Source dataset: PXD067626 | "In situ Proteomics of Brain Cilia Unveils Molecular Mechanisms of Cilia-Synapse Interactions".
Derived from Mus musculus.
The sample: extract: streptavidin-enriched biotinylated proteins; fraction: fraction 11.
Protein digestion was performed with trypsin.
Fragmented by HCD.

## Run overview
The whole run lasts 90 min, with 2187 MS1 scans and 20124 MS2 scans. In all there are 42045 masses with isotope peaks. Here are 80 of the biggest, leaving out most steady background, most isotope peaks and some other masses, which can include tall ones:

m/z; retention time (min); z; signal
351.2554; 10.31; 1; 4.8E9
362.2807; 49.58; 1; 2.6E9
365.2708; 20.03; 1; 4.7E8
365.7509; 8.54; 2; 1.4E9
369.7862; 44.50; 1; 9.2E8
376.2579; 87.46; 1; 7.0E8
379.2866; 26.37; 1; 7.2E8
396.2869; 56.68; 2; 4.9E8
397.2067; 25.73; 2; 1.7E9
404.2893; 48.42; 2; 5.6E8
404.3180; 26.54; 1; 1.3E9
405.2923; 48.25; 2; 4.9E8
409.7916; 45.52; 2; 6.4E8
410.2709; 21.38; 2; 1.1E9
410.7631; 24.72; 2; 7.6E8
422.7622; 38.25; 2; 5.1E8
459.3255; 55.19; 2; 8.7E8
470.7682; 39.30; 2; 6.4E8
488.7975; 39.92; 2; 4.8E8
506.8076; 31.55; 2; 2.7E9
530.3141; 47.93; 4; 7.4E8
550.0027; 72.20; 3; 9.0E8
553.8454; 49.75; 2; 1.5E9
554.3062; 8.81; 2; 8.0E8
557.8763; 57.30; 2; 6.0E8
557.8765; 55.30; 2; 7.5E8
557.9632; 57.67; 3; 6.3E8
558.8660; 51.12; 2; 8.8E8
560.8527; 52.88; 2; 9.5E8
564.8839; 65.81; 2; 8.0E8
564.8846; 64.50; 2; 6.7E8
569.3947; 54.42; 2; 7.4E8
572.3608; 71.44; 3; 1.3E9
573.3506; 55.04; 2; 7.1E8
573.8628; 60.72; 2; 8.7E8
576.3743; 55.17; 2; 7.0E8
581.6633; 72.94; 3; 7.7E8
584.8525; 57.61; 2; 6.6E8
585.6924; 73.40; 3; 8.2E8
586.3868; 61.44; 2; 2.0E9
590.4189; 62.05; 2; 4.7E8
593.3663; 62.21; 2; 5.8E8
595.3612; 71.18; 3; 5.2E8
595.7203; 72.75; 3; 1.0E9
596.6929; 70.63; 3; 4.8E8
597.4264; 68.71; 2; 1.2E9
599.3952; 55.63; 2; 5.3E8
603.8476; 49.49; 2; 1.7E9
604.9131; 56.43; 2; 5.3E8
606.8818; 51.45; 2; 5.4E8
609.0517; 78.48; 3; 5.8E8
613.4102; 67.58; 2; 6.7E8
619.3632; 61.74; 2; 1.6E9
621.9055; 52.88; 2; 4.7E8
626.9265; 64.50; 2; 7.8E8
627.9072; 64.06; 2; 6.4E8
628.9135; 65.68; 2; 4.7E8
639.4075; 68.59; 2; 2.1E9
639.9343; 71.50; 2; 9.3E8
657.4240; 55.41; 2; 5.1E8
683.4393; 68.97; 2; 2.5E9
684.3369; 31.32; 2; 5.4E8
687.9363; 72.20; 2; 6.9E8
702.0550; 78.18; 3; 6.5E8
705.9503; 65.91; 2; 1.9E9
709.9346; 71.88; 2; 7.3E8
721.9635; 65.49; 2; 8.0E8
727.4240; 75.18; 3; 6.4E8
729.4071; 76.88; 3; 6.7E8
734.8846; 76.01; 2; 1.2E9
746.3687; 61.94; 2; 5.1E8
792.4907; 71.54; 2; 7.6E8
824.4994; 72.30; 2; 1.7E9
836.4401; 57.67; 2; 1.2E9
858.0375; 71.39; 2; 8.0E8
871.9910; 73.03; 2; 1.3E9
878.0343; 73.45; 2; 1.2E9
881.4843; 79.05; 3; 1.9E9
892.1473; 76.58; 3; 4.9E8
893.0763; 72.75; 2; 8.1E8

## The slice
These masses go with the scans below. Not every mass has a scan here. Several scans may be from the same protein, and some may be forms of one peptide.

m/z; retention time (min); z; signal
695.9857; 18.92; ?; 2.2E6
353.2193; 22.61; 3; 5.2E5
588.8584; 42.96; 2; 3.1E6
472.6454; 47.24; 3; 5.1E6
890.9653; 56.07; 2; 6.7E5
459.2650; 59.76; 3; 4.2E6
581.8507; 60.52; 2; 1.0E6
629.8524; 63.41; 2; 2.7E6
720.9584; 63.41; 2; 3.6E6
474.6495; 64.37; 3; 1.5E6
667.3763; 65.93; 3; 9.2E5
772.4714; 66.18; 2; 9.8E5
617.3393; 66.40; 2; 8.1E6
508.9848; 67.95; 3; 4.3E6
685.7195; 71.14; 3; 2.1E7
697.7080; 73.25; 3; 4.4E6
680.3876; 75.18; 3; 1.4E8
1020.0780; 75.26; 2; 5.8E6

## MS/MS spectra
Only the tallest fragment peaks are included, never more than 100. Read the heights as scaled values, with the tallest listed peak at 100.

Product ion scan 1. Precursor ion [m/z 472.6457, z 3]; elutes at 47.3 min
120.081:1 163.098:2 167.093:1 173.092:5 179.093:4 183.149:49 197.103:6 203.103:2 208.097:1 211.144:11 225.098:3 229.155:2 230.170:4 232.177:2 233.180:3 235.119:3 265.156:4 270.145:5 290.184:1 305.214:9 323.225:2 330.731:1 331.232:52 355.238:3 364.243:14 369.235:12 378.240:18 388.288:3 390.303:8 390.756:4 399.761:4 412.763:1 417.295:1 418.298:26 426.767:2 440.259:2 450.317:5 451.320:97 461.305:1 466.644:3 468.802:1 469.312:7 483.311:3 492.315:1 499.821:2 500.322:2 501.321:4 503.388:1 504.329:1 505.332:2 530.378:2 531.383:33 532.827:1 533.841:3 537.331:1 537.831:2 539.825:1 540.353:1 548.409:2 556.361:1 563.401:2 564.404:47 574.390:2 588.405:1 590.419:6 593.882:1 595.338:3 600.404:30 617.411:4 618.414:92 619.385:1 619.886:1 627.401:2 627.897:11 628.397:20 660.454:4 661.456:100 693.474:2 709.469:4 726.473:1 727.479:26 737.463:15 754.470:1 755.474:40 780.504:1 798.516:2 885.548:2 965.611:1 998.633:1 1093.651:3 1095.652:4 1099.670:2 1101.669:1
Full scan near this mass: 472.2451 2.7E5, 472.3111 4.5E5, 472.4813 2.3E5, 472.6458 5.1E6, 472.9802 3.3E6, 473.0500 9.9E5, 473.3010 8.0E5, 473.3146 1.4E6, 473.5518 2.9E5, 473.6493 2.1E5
Ions assigned: 451.320: y1 +K[TMTpro]; 564.404: y2 +I; 661.456: y3 +P; 331.232: y3 2+; 798.516: y4 +H; 399.761: y4 2+; 885.548: y5 +S; 998.633: y6 +L; 499.821: y6 2+; 418.298: b1 +[TMTpro]-I; 531.383: b2 +L; 618.414: b3 +S; 755.474: b4 +H; 378.240: b4 2+; 426.767: b5 2+ +P; 965.611: b6 +I; 483.311: b6 2+; 780.504: y4-H2O; 600.404: b3-H2O; 737.463: b4-H2O; 369.235: b4-H2O 2+; 390.303: a1; 503.388: a2; 590.419: a3; 727.479: a4; 466.644: p-H2O 3+; 183.149: PI-CO internal; 197.103: SH-CO internal; 211.144: PI internal; 225.098: SH internal; 235.119: HP internal; 305.214: tag ion; 500.322: y6 2+ iso1
Candidate peptides:
1. [TMTpro]-ILSHPIK[TMTpro], probability 99%

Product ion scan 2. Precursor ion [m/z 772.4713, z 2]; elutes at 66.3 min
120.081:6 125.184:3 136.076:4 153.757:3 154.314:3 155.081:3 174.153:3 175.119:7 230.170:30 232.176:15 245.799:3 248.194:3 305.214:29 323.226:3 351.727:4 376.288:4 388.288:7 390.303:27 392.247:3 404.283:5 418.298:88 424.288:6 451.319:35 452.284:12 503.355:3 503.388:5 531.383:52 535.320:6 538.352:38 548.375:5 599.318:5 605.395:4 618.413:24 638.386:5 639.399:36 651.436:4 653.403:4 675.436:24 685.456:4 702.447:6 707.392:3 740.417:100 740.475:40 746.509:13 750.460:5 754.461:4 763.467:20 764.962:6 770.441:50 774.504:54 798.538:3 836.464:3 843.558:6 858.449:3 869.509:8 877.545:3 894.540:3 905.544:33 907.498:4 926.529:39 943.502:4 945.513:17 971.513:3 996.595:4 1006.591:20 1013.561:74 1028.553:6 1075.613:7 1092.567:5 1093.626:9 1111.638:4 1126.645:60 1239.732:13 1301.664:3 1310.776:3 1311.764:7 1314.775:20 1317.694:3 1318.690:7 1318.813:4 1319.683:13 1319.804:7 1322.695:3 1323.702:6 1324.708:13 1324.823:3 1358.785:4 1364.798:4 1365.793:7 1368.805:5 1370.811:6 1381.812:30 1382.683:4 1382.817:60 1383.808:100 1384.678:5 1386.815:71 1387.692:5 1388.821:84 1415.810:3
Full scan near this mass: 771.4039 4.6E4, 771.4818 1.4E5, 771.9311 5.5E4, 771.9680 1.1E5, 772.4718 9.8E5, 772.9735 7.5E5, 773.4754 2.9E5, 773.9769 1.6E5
Ions assigned: 451.319: y1 +K[TMTpro]; 538.352: y2 +S; 639.399: y3 +T; 770.441: y4 +M; 869.509: y5 +V; 926.529: y6 +G; 1013.561: y7 +S; 1126.645: y8 +I; 418.298: b1 +[TMTpro]-L; 531.383: b2 +I; 618.413: b3 +S; 675.436: b4 +G; 774.504: b5 +V; 905.544: b6 +M; 1006.591: b7 +T; 1093.626: b8 +S; 1075.613: b8-H2O; 390.303: a1; 503.388: a2; 746.509: a5; 877.545: a6; 763.467: p-H2O 2+; 305.214: tag ion
Candidate peptides:
1. [TMTpro]-LISGVMTSK[TMTpro], probability 99%

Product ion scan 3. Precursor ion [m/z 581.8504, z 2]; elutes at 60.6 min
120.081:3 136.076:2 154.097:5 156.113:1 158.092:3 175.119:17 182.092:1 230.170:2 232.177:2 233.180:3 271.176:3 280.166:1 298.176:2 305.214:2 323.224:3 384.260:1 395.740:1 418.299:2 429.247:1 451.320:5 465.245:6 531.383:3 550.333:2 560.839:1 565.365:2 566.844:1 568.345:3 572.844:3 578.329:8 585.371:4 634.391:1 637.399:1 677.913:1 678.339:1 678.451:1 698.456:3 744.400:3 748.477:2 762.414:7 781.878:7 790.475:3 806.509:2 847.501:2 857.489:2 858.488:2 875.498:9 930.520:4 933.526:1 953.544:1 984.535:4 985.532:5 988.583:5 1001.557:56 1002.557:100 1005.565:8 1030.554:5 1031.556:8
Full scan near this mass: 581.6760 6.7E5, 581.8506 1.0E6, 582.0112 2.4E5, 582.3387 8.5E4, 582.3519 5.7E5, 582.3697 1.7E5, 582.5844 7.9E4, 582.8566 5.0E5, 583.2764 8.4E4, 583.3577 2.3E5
Ions assigned: 175.119: y1 +R; 585.371: y5; 698.456: y6 +L; 465.245: b1 +[TMTpro]-C[Carbamidomethyl]; 578.329: b2 +L; 762.414: b4 +PS; 875.498: b5 +L; 988.583: b6 +L; 158.092: y1-NH3; 271.176: y2-NH3; 384.260: y3-NH3; 568.345: y5-NH3; 744.400: b4-H2O; 857.489: b5-H2O; 550.333: a2; 847.501: a5; 572.844: p-H2O 2+; 280.166: LPS-H2O internal; 298.176: LPS internal; 305.214: tag ion
Candidate peptides:
1. [TMTpro]-C[Carbamidomethyl]LPSLLR, probability 50%
2. [TMTpro]-C[Carbamidomethyl]LPSILR, probability 50%
The I/L forms fit the peaks equally well.

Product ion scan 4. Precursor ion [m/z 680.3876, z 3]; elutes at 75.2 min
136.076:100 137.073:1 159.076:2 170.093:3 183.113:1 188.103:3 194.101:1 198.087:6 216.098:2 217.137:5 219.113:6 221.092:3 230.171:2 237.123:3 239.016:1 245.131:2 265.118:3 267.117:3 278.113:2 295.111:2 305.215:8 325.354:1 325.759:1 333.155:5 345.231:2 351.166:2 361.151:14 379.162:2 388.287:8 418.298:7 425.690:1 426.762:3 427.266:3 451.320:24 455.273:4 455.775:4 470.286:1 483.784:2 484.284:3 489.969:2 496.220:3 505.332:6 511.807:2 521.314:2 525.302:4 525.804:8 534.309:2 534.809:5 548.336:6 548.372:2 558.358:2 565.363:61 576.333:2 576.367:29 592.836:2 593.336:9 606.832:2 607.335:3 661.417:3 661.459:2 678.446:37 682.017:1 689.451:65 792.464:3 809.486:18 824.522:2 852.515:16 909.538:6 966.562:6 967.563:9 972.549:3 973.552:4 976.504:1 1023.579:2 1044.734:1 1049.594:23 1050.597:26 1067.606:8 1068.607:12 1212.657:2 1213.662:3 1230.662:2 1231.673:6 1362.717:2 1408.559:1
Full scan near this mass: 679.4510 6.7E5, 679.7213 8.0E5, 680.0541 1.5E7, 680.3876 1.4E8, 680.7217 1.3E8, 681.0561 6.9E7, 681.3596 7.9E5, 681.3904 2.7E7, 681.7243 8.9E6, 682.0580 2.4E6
Ions assigned: 451.320: y1 +K[TMTpro]; 565.363: y2 +N; 678.446: y3 +L; 809.486: y4 +M; 972.549: y5 +Y; 418.298: b1 +[TMTpro]-L; 505.332: b2 +S; 576.367: b3 +A; 689.451: b4 +I; 852.515: b5 +Y; 909.538: b6 +G; 966.562: b7 +G; 1067.606: b8 +T; 1230.662: b9 +Y; 548.336: y2-NH3; 661.417: y3-NH3; 792.464: y4-NH3; 558.358: b3-H2O; 1049.594: b8-H2O; 1212.657: b9-H2O; 548.372: a3; 661.459: a4; 824.522: a5; 159.076: SA internal; 198.087: GGT-H2O internal; 216.098: GGT internal; 217.137: ML-CO internal; 221.092: YG internal; 237.123: TY-CO internal; 245.131: ML internal; 265.118: TY internal; 267.117: YM-CO internal; 278.113: YGG internal; 295.111: YM internal; 379.162: YGGT internal; 136.076: immonium Y; 305.215: tag ion; 1050.597: b8-H2O iso1
Candidate peptides:
1. [TMTpro]-LSAIYGGTYMLNK[TMTpro], probability 99%

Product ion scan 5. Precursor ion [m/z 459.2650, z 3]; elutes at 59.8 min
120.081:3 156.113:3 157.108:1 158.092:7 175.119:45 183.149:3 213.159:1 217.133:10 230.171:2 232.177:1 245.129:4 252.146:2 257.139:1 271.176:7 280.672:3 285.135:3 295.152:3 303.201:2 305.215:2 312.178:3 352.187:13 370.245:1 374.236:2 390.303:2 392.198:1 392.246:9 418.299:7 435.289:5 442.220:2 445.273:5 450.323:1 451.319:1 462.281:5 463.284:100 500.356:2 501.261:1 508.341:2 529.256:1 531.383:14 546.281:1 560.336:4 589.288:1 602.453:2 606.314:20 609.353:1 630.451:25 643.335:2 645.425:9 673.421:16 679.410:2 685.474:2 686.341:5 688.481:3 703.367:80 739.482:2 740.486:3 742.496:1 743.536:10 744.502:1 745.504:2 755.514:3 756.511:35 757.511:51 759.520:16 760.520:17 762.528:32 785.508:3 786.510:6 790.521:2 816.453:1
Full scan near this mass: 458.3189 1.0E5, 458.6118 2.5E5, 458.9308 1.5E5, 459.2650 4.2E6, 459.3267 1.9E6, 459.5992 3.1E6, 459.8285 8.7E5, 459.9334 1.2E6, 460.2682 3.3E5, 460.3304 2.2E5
Ions assigned: 175.119: y1 +R; 312.178: y2 +H; 606.314: y4 +FF; 703.367: y5 +P; 352.187: y5 2+; 816.453: y6 +I; 392.246: b1 +[TMTpro]-S; 463.284: b2 +A; 560.336: b3 +P; 673.421: b4 +I; 157.108: y1-H2O; 158.092: y1-NH3; 295.152: y2-NH3; 442.220: y3-NH3; 589.288: y4-NH3; 686.341: y5-NH3; 445.273: b2-H2O; 435.289: a2; 645.425: a4; 217.133: PF-CO internal; 245.129: PF internal; 257.139: FH-CO internal; 285.135: FH internal; 392.198: PFF internal; 529.256: PFFH internal; 120.081: immonium F; 305.215: tag ion
Candidate peptides:
1. [TMTpro]-SAPIPFFHR, probability 99%

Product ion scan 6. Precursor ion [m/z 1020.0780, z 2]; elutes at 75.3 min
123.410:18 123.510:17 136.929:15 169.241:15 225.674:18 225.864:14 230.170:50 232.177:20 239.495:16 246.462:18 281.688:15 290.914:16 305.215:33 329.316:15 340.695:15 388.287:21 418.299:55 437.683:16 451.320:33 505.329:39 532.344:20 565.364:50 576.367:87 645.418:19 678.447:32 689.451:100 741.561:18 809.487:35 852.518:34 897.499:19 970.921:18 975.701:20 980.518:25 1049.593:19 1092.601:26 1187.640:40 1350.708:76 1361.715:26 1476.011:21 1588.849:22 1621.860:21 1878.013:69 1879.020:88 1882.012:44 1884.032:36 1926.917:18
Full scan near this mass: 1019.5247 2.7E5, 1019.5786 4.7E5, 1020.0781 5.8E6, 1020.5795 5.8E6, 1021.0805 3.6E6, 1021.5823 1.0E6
The same neutral mass as scan 4, in a different charge state and at about the same time. The peaks in common include that scan's b2, b3, b4, b5, y1, y2, y3 and y4.
Ions assigned: 451.320: y1 +K[TMTpro]; 565.364: y2 +N; 678.447: y3 +L; 809.487: y4 +M; 1187.640: y8; 1350.708: y9 +Y; 1621.860: y12 +SAI; 418.299: b1 +[TMTpro]-L; 505.329: b2 +S; 576.367: b3 +A; 689.451: b4 +I; 852.518: b5 +Y; 1361.715: b10; 1588.849: b12 +LN; 1049.593: b8-H2O; 305.215: tag ion
Candidate peptides:
1. [TMTpro]-LSAIYGGTYMLNK[TMTpro], probability 99%

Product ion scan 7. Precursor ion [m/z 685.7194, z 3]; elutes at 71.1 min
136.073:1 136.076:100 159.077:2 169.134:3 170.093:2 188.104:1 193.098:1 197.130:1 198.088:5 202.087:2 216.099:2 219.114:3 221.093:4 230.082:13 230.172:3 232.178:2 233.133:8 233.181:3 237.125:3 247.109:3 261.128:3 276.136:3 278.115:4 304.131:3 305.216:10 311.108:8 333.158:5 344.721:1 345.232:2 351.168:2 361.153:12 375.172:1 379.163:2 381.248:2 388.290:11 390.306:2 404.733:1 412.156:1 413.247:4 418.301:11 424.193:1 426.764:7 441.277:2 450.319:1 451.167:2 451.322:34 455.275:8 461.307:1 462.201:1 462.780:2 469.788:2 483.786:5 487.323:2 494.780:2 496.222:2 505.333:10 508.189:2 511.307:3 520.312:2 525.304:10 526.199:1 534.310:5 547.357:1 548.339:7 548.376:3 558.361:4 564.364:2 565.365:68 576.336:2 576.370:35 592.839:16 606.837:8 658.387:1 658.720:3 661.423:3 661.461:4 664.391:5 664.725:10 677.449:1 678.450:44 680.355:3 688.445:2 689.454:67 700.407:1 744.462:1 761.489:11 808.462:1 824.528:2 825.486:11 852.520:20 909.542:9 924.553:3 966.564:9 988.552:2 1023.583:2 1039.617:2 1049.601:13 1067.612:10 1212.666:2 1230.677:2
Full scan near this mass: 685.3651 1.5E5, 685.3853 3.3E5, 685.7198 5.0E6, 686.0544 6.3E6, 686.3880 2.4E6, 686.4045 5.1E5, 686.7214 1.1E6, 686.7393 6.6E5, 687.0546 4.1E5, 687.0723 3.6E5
Against scan 6, this peptide measures about 15.99 Da heavier. The peaks in common include scan 6's b1, b2, b3, b4, b5, y1, y2 and y3. Shifted by that mass: scan 6's y4 to 825.486.
Ions assigned: 451.322: y1 +K[TMTpro]; 565.365: y2 +N; 678.450: y3 +L; 825.486: y4 +M[Oxidation]; 413.247: y4 2+; 988.552: y5 +Y; 494.780: y5 2+; 418.301: b1 +[TMTpro]-L; 505.333: b2 +S; 576.370: b3 +A; 689.454: b4 +I; 852.520: b5 +Y; 909.542: b6 +G; 966.564: b7 +G; 1067.612: b8 +T; 1230.677: b9 +Y; 547.357: y2-H2O; 548.339: y2-NH3; 661.423: y3-NH3; 761.489: y4-CH4SO; 808.462: y4-NH3; 381.248: y4-CH4SO 2+; 404.733: y4-NH3 2+; 924.553: y5-CH4SO; 462.780: y5-CH4SO 2+; 487.323: b2-H2O; 558.361: b3-H2O; 1049.601: b8-H2O; 1212.666: b9-H2O; 390.306: a1; 548.376: a3; 661.461: a4; 824.528: a5; 1039.617: a8; 664.391: p-CH4SO 3+; 159.077: SA internal; 193.098: YG-CO internal; 198.088: GGT-H2O internal; 216.099: GGT internal; 221.093: YG internal; 233.133: M[Oxidation]L-CO internal; 261.128: M[Oxidation]L internal; 278.115: YGG internal; 311.108: YM[Oxidation] internal; 375.172: M[Oxidation]LN internal; 379.163: YGGT internal; 412.156: TYM[Oxidation] internal; 424.193: YM[Oxidation]L internal; 136.076: immonium Y; 305.216: tag ion; 664.725: p-CH4SO 3+ iso1
Candidate peptides:
1. [TMTpro]-LSAIYGGTYM[Oxidation]LNK[TMTpro], probability 99%

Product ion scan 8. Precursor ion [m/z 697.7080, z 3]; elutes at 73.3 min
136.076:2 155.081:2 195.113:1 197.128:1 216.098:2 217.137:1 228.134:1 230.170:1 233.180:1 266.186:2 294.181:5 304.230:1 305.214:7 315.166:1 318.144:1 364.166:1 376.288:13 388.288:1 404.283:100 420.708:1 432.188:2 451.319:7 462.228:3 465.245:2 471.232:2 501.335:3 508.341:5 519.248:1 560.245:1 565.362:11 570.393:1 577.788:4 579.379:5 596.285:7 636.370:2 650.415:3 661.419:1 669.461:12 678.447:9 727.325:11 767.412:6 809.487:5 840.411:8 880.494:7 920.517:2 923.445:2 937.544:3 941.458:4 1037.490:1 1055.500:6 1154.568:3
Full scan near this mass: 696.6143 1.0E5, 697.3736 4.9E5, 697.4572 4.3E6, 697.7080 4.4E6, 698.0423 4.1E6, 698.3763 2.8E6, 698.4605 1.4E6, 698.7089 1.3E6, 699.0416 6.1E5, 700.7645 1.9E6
Ions assigned: 451.319: y1 +K[TMTpro]; 565.362: y2 +N; 678.447: y3 +L; 809.487: y4 +M; 937.544: y5 +Q; 465.245: b1 +[TMTpro]-C[Carbamidomethyl]; 596.285: b2 +M; 727.325: b3 +M; 840.411: b4 +L; 941.458: b5 +T; 1055.500: b6 +N; 1154.568: b7 +V; 661.419: y3-NH3; 920.517: y5-NH3; 923.445: b5-H2O; 1037.490: b6-H2O; 315.166: TNV internal; 305.214: tag ion
Candidate peptides:
1. [TMTpro]-C[Carbamidomethyl]MMLTNVQMLNK[TMTpro], probability 99%

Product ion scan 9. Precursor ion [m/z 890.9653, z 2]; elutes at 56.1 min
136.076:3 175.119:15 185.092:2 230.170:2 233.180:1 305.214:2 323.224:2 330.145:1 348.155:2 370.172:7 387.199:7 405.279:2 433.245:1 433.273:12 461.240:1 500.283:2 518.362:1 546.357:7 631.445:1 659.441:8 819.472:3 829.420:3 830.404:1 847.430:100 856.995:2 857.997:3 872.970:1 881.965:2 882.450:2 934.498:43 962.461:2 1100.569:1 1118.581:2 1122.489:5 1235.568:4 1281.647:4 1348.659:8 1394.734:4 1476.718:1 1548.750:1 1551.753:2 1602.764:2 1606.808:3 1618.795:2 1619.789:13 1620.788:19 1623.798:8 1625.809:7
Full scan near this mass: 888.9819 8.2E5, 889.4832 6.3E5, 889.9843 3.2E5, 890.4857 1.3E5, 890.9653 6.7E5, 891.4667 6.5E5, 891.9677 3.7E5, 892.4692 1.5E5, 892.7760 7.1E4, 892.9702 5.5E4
Ions assigned: 175.119: y1 +R; 387.199: y3 +PD; 500.283: y4 +I; 847.430: y7 +PSY; 962.461: y8 +D; 1122.489: y9 +C[Carbamidomethyl]; 1235.568: y10 +I; 1348.659: y11 +L; 433.273: b1 +[TMTpro]-Q; 546.357: b2 +L; 659.441: b3 +I; 819.472: b4 +C[Carbamidomethyl]; 934.498: b5 +D; 1118.581: b7 +PS; 1281.647: b8 +Y; 1394.734: b9 +I; 1606.808: b11 +PD; 370.172: y3-NH3; 829.420: y7-H2O; 830.404: y7-NH3; 1100.569: b7-H2O; 405.279: a1; 518.362: a2; 631.445: a3; 881.965: p-H2O 2+; 882.450: p-NH3 2+; 185.092: PS internal; 330.145: PSY-H2O internal; 348.155: PSY internal; 461.240: PSYI internal; 136.076: immonium Y; 305.214: tag ion
Candidate peptides:
1. [TMTpro]-QLIC[Carbamidomethyl]DPSYIPDR, probability 99%

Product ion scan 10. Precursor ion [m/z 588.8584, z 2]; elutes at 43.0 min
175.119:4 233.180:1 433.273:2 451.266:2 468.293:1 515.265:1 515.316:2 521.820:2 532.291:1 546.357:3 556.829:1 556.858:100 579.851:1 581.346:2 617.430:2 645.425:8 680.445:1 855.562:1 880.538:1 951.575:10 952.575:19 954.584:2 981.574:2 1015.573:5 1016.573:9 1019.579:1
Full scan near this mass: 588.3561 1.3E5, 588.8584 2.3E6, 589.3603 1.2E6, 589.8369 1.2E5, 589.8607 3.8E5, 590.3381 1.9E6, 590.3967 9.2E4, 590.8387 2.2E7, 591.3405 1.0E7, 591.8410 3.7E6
Ions assigned: 175.119: y1 +R; 532.291: y4 +PLM[Oxidation]; 433.273: b1 +[TMTpro]-Q; 546.357: b2 +L; 645.425: b3 +V; 855.562: b5 +PL; 468.293: y4-CH4SO; 515.265: y4-NH3; 680.445: y6-CH4SO; 617.430: a3; 556.858: p-CH4SO 2+; 579.851: p-H2O 2+
Candidate peptides:
1. [TMTpro]-QLVPLM[Oxidation]R, probability 90%

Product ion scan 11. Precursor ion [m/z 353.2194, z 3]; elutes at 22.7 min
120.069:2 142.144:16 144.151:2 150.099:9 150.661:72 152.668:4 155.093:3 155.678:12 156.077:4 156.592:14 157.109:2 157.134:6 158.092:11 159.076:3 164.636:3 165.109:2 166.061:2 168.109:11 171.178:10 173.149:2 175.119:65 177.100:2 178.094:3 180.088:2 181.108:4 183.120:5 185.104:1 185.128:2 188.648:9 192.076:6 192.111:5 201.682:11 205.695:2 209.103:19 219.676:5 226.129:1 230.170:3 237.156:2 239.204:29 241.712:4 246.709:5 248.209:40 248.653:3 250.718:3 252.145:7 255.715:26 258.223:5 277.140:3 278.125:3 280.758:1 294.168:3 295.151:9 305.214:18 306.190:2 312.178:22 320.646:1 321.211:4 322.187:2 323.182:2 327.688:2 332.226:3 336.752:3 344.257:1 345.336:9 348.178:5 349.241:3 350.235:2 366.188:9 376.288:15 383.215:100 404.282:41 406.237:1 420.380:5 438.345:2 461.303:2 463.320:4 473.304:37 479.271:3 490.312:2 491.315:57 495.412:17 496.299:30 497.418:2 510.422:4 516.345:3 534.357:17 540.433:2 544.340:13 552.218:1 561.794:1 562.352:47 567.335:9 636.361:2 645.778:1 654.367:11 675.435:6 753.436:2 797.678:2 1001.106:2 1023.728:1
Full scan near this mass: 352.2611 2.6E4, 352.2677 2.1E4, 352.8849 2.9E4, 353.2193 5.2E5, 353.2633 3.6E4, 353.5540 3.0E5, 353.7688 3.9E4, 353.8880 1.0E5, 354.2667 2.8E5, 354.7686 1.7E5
Ions assigned: 175.119: y1 +R; 312.178: y2 +H; 156.592: y2 2+; 383.215: y3 +A; 192.111: y3 2+; 496.299: y4 +I; 248.653: y4 2+; 567.335: y5 +A; 654.367: y6 +S; 327.688: y6 2+; 404.282: b1 +[TMTpro]-V; 491.315: b2 +S; 562.352: b3 +A; 675.435: b4 +I; 157.109: y1-H2O; 158.092: y1-NH3; 294.168: y2-H2O; 295.151: y2-NH3; 366.188: y3-NH3; 479.271: y4-NH3; 636.361: y6-H2O; 473.304: b2-H2O; 544.340: b3-H2O; 376.288: a1; 463.320: a2; 534.357: a3; 157.134: AI-CO internal; 159.076: SA internal; 181.108: AH-CO internal; 185.128: AI internal; 209.103: AH internal; 322.187: IAH internal; 305.214: tag ion
Candidate peptides:
1. [TMTpro]-VSAIAHR, probability 99%

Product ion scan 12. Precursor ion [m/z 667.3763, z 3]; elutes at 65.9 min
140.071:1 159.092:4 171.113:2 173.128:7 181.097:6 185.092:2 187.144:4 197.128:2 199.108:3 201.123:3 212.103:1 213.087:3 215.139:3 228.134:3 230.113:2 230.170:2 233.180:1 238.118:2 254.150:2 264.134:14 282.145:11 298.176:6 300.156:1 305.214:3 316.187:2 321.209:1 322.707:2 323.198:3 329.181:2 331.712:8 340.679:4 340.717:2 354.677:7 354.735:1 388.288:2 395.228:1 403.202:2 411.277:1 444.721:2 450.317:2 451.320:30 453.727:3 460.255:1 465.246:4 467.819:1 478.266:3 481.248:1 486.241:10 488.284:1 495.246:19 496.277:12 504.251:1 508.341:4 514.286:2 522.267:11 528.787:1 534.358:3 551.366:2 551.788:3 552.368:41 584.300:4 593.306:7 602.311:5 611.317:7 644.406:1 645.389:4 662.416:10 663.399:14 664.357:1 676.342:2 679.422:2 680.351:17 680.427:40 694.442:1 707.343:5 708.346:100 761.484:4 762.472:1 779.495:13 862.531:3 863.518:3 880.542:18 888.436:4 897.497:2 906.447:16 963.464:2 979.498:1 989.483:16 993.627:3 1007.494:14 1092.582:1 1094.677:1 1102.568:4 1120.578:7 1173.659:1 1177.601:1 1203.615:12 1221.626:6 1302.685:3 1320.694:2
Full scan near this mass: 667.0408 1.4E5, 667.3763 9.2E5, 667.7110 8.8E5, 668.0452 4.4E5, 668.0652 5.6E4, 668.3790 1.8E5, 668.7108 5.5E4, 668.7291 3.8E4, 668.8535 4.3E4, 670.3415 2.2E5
Ions assigned: 451.320: y1 +K[TMTpro]; 552.368: y2 +T; 680.427: y3 +Q; 340.717: y3 2+; 779.495: y4 +V; 880.542: y5 +T; 993.627: y6 +I; 1094.677: y7 +T; 465.246: b1 +[TMTpro]-C[Carbamidomethyl]; 522.267: b2 +G; 708.346: b3 +W; 906.447: b5 +PT; 1007.494: b6 +T; 1120.578: b7 +I; 1221.626: b8 +T; 1320.694: b9 +V; 534.358: y2-H2O; 662.416: y3-H2O; 663.399: y3-NH3; 331.712: y3-H2O 2+; 761.484: y4-H2O; 762.472: y4-NH3; 862.531: y5-H2O; 863.518: y5-NH3; 504.251: b2-H2O; 888.436: b5-H2O; 989.483: b6-H2O; 1102.568: b7-H2O; 1203.615: b8-H2O; 1302.685: b9-H2O; 680.351: a3; 979.498: a6; 1092.582: a7; 171.113: PT-CO internal; 173.128: TV-CO internal; 181.097: PT-H2O internal; 187.144: TI-CO internal; 197.128: TI-H2O internal; 199.108: PT internal; 201.123: TV internal; 212.103: QT-H2O internal; 215.139: TI internal; 228.134: VQ internal; 230.113: QT internal; 282.145: PTT-H2O internal; 298.176: TTI-H2O internal; 300.156: PTT internal; 316.187: TTI internal; 329.181: TVQ internal; 514.286: PTTIT internal; 159.092: immonium W; 305.214: tag ion
Candidate peptides:
1. [TMTpro]-C[Carbamidomethyl]GWPTTITVQTK[TMTpro], probability 99%

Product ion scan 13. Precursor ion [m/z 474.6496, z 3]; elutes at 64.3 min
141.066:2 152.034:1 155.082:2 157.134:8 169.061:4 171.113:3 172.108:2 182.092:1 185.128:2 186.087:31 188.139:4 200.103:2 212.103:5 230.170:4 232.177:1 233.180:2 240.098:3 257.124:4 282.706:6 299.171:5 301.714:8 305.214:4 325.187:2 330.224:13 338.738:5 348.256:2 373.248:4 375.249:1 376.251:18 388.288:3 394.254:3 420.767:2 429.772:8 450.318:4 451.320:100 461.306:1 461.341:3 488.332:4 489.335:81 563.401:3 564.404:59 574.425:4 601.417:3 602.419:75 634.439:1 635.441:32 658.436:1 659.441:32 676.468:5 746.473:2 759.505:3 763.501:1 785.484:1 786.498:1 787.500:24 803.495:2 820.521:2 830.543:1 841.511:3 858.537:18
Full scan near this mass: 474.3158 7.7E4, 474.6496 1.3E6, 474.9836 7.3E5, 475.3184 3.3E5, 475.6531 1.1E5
Ions assigned: 451.320: y1 +K[TMTpro]; 564.404: y2 +L; 282.706: y2 2+; 635.441: y3 +A; 763.501: y4 +Q; 820.521: y5 +G; 376.251: b1 +[TMTpro]-A; 489.335: b2 +L; 602.419: b3 +L; 659.441: b4 +G; 787.500: b5 +Q; 858.537: b6 +A; 746.473: y4-NH3; 803.495: y5-NH3; 841.511: b6-NH3; 348.256: a1; 461.341: a2; 574.425: a3; 759.505: a5; 830.543: a6; 157.134: AL-CO internal; 171.113: LG internal; 172.108: QA-CO internal; 185.128: AL internal; 186.087: GQ internal; 200.103: QA internal; 257.124: GQA internal; 299.171: LGQ internal; 305.214: tag ion
Candidate peptides:
1. [TMTpro]-ALLGQALK[TMTpro], probability 99%

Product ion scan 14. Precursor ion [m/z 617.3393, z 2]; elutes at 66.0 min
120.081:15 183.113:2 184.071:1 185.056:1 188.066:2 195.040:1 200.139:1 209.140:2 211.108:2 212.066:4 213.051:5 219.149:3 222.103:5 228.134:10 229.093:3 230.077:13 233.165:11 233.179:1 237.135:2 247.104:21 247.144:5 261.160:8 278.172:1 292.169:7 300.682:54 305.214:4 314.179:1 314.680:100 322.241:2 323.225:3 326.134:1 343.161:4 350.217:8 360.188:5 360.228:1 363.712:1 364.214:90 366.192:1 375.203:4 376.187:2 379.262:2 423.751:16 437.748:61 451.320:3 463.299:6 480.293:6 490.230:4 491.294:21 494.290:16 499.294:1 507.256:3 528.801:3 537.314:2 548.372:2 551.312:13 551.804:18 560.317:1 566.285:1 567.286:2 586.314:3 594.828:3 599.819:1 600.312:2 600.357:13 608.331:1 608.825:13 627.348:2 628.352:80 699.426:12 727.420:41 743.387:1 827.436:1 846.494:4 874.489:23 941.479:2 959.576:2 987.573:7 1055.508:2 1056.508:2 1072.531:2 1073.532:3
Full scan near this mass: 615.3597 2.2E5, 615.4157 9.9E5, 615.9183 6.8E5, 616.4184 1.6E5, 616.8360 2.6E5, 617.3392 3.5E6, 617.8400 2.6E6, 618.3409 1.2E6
Ions assigned: 247.104: y2 +NN; 360.188: y3 +L; 507.256: y4 +F; 743.387: y6 +HV; 491.294: b1 +[TMTpro]-W; 628.352: b2 +H; 727.420: b3 +V; 874.489: b4 +F; 437.748: b4 2+; 987.573: b5 +L; 494.290: b5 2+; 551.312: b6 2+ +N; 229.093: y2-H2O; 230.077: y2-NH3; 343.161: y3-NH3; 490.230: y4-NH3; 463.299: a1; 600.357: a2; 699.426: a3; 846.494: a4; 959.576: a5; 608.331: p-H2O 2+; 608.825: p-NH3 2+; 200.139: LN-CO internal; 209.140: HV-CO internal; 219.149: VF-CO internal; 228.134: LN internal; 233.165: FL-CO internal; 237.135: HV internal; 247.144: VF internal; 261.160: FL internal; 360.228: VFL internal; 375.203: FLN internal; 120.081: immonium F; 305.214: tag ion
Candidate peptides:
1. [TMTpro]-WHVFLNN, probability 99%

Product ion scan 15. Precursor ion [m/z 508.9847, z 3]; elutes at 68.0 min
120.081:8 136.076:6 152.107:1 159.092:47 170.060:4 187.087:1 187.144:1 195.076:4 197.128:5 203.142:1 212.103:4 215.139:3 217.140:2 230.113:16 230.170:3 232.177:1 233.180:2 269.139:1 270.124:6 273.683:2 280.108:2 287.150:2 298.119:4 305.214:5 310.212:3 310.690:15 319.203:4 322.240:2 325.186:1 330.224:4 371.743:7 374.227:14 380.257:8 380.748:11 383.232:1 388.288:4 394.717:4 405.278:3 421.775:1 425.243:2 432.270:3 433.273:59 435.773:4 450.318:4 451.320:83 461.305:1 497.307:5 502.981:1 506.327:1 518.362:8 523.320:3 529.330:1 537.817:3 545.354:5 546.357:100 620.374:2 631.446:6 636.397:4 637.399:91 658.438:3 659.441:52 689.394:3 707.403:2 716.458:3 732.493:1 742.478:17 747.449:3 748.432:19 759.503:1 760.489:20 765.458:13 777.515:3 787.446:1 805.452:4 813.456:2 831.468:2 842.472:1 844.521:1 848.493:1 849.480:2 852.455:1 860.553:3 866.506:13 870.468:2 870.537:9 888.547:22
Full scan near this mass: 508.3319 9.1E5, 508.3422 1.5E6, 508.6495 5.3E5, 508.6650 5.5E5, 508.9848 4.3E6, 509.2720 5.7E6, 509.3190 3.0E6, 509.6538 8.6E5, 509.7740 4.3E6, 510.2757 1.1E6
Ions assigned: 451.320: y1 +K[TMTpro]; 637.399: y2 +W; 319.203: y2 2+; 765.458: y3 +Q; 383.232: y3 2+; 866.506: y4 +T; 433.273: b1 +[TMTpro]-Q; 546.357: b2 +L; 659.441: b3 +L; 760.489: b4 +T; 888.547: b5 +Q; 620.374: y2-NH3; 310.690: y2-NH3 2+; 747.449: y3-H2O; 748.432: y3-NH3; 848.493: y4-H2O; 849.480: y4-NH3; 425.243: y4-NH3 2+; 529.330: b2-NH3; 742.478: b4-H2O; 870.537: b5-H2O; 405.278: a1; 518.362: a2; 631.446: a3; 732.493: a4; 860.553: a5; 502.981: p-H2O 3+; 187.144: LT-CO internal; 197.128: LT-H2O internal; 212.103: TQ-H2O internal; 215.139: LT internal; 230.113: TQ internal; 159.092: immonium W; 305.214: tag ion
Candidate peptides:
1. [TMTpro]-QLLTQWK[TMTpro], probability 99%

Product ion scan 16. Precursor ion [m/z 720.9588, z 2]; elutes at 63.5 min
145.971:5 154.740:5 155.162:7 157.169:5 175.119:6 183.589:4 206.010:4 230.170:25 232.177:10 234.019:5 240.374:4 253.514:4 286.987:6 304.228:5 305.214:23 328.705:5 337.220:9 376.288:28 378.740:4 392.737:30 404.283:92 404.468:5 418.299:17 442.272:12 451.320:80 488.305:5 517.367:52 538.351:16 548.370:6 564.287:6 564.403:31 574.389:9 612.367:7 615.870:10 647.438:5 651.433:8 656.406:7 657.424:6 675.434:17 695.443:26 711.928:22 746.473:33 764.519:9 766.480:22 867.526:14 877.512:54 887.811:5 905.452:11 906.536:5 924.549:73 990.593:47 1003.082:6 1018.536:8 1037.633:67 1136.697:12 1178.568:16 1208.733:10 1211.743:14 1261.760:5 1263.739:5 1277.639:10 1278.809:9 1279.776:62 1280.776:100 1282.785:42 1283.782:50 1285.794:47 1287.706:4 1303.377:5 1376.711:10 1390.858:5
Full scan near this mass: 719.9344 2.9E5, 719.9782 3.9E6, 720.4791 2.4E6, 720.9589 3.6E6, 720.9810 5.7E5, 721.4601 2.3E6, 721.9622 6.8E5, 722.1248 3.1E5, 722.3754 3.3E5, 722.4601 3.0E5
Ions assigned: 451.320: y1 +K[TMTpro]; 564.403: y2 +I; 695.443: y3 +M; 766.480: y4 +A; 867.526: y5 +T; 924.549: y6 +G; 1037.633: y7 +I; 404.283: b1 +[TMTpro]-V; 517.367: b2 +I; 574.389: b3 +G; 675.434: b4 +T; 746.473: b5 +A; 877.512: b6 +M; 990.593: b7 +I; 906.536: y6-H2O; 657.424: b4-H2O; 376.288: a1; 647.438: a4; 305.214: tag ion
Candidate peptides:
1. [TMTpro]-VIGTAMIK[TMTpro], probability 99%

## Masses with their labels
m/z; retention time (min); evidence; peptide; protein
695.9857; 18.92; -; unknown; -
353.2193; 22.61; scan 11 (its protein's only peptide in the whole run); [TMTpro]-VSAIAHR; Gde1 (rests on one peptide)
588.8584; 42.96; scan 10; [TMTpro]-QLVPLM[Oxidation]R; Fry
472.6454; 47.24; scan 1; [TMTpro]-ILSHPIK[TMTpro]; Gdi1 (or a close relative)
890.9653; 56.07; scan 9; [TMTpro]-QLIC[Carbamidomethyl]DPSYIPDR; Gdi1
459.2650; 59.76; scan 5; [TMTpro]-SAPIPFFHR; Slc44a1
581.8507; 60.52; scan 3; [TMTpro]-C[Carbamidomethyl]LPSLLR (I or L uncertain); Fry
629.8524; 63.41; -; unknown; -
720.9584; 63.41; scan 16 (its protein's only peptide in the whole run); [TMTpro]-VIGTAMIK[TMTpro]; Mrps17 (rests on one peptide)
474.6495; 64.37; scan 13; [TMTpro]-ALLGQALK[TMTpro]; Txnrd1 (or a close relative)
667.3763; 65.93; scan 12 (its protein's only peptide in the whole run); [TMTpro]-C[Carbamidomethyl]GWPTTITVQTK[TMTpro]; Mycbp2 (rests on one peptide)
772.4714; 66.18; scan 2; [TMTpro]-LISGVMTSK[TMTpro]; Slc44a1
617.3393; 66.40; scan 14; [TMTpro]-WHVFLNN; Fry
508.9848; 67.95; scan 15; [TMTpro]-QLLTQWK[TMTpro]; Fry (or a close relative)
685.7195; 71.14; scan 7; [TMTpro]-LSAIYGGTYM[Oxidation]LNK[TMTpro]; Gdi1 (or a close relative)
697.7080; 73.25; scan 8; [TMTpro]-C[Carbamidomethyl]MMLTNVQMLNK[TMTpro]; Fry
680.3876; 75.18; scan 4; [TMTpro]-LSAIYGGTYMLNK[TMTpro]; Gdi1 (or a close relative)
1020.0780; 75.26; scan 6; [TMTpro]-LSAIYGGTYMLNK[TMTpro]; Gdi1 (or a close relative)

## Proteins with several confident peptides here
- Scans 1, 4, 6, 7 and 9: 3 peptides of Rab GDP dissociation inhibitor alpha (Gdi1, P50396). These scans cover residues 241-253, 279-290 and 303-309 of its 447 residues. 2 of the peptides could also come from a close relative.
- Scans 2 and 5: 2 peptides of Choline transporter-like protein 1 (Slc44a1, Q6X893). These scans cover residues 166-174 and 203-211 of its 653 residues.
- Scans 3, 8, 10, 14 and 15: 5 peptides of Protein furry homolog (Fry, E9Q8I9). These scans cover residues 120-126, 381-387, 577-588, 691-697 and 970-976 of its 3020 residues. 1 of the peptides could also come from a close relative.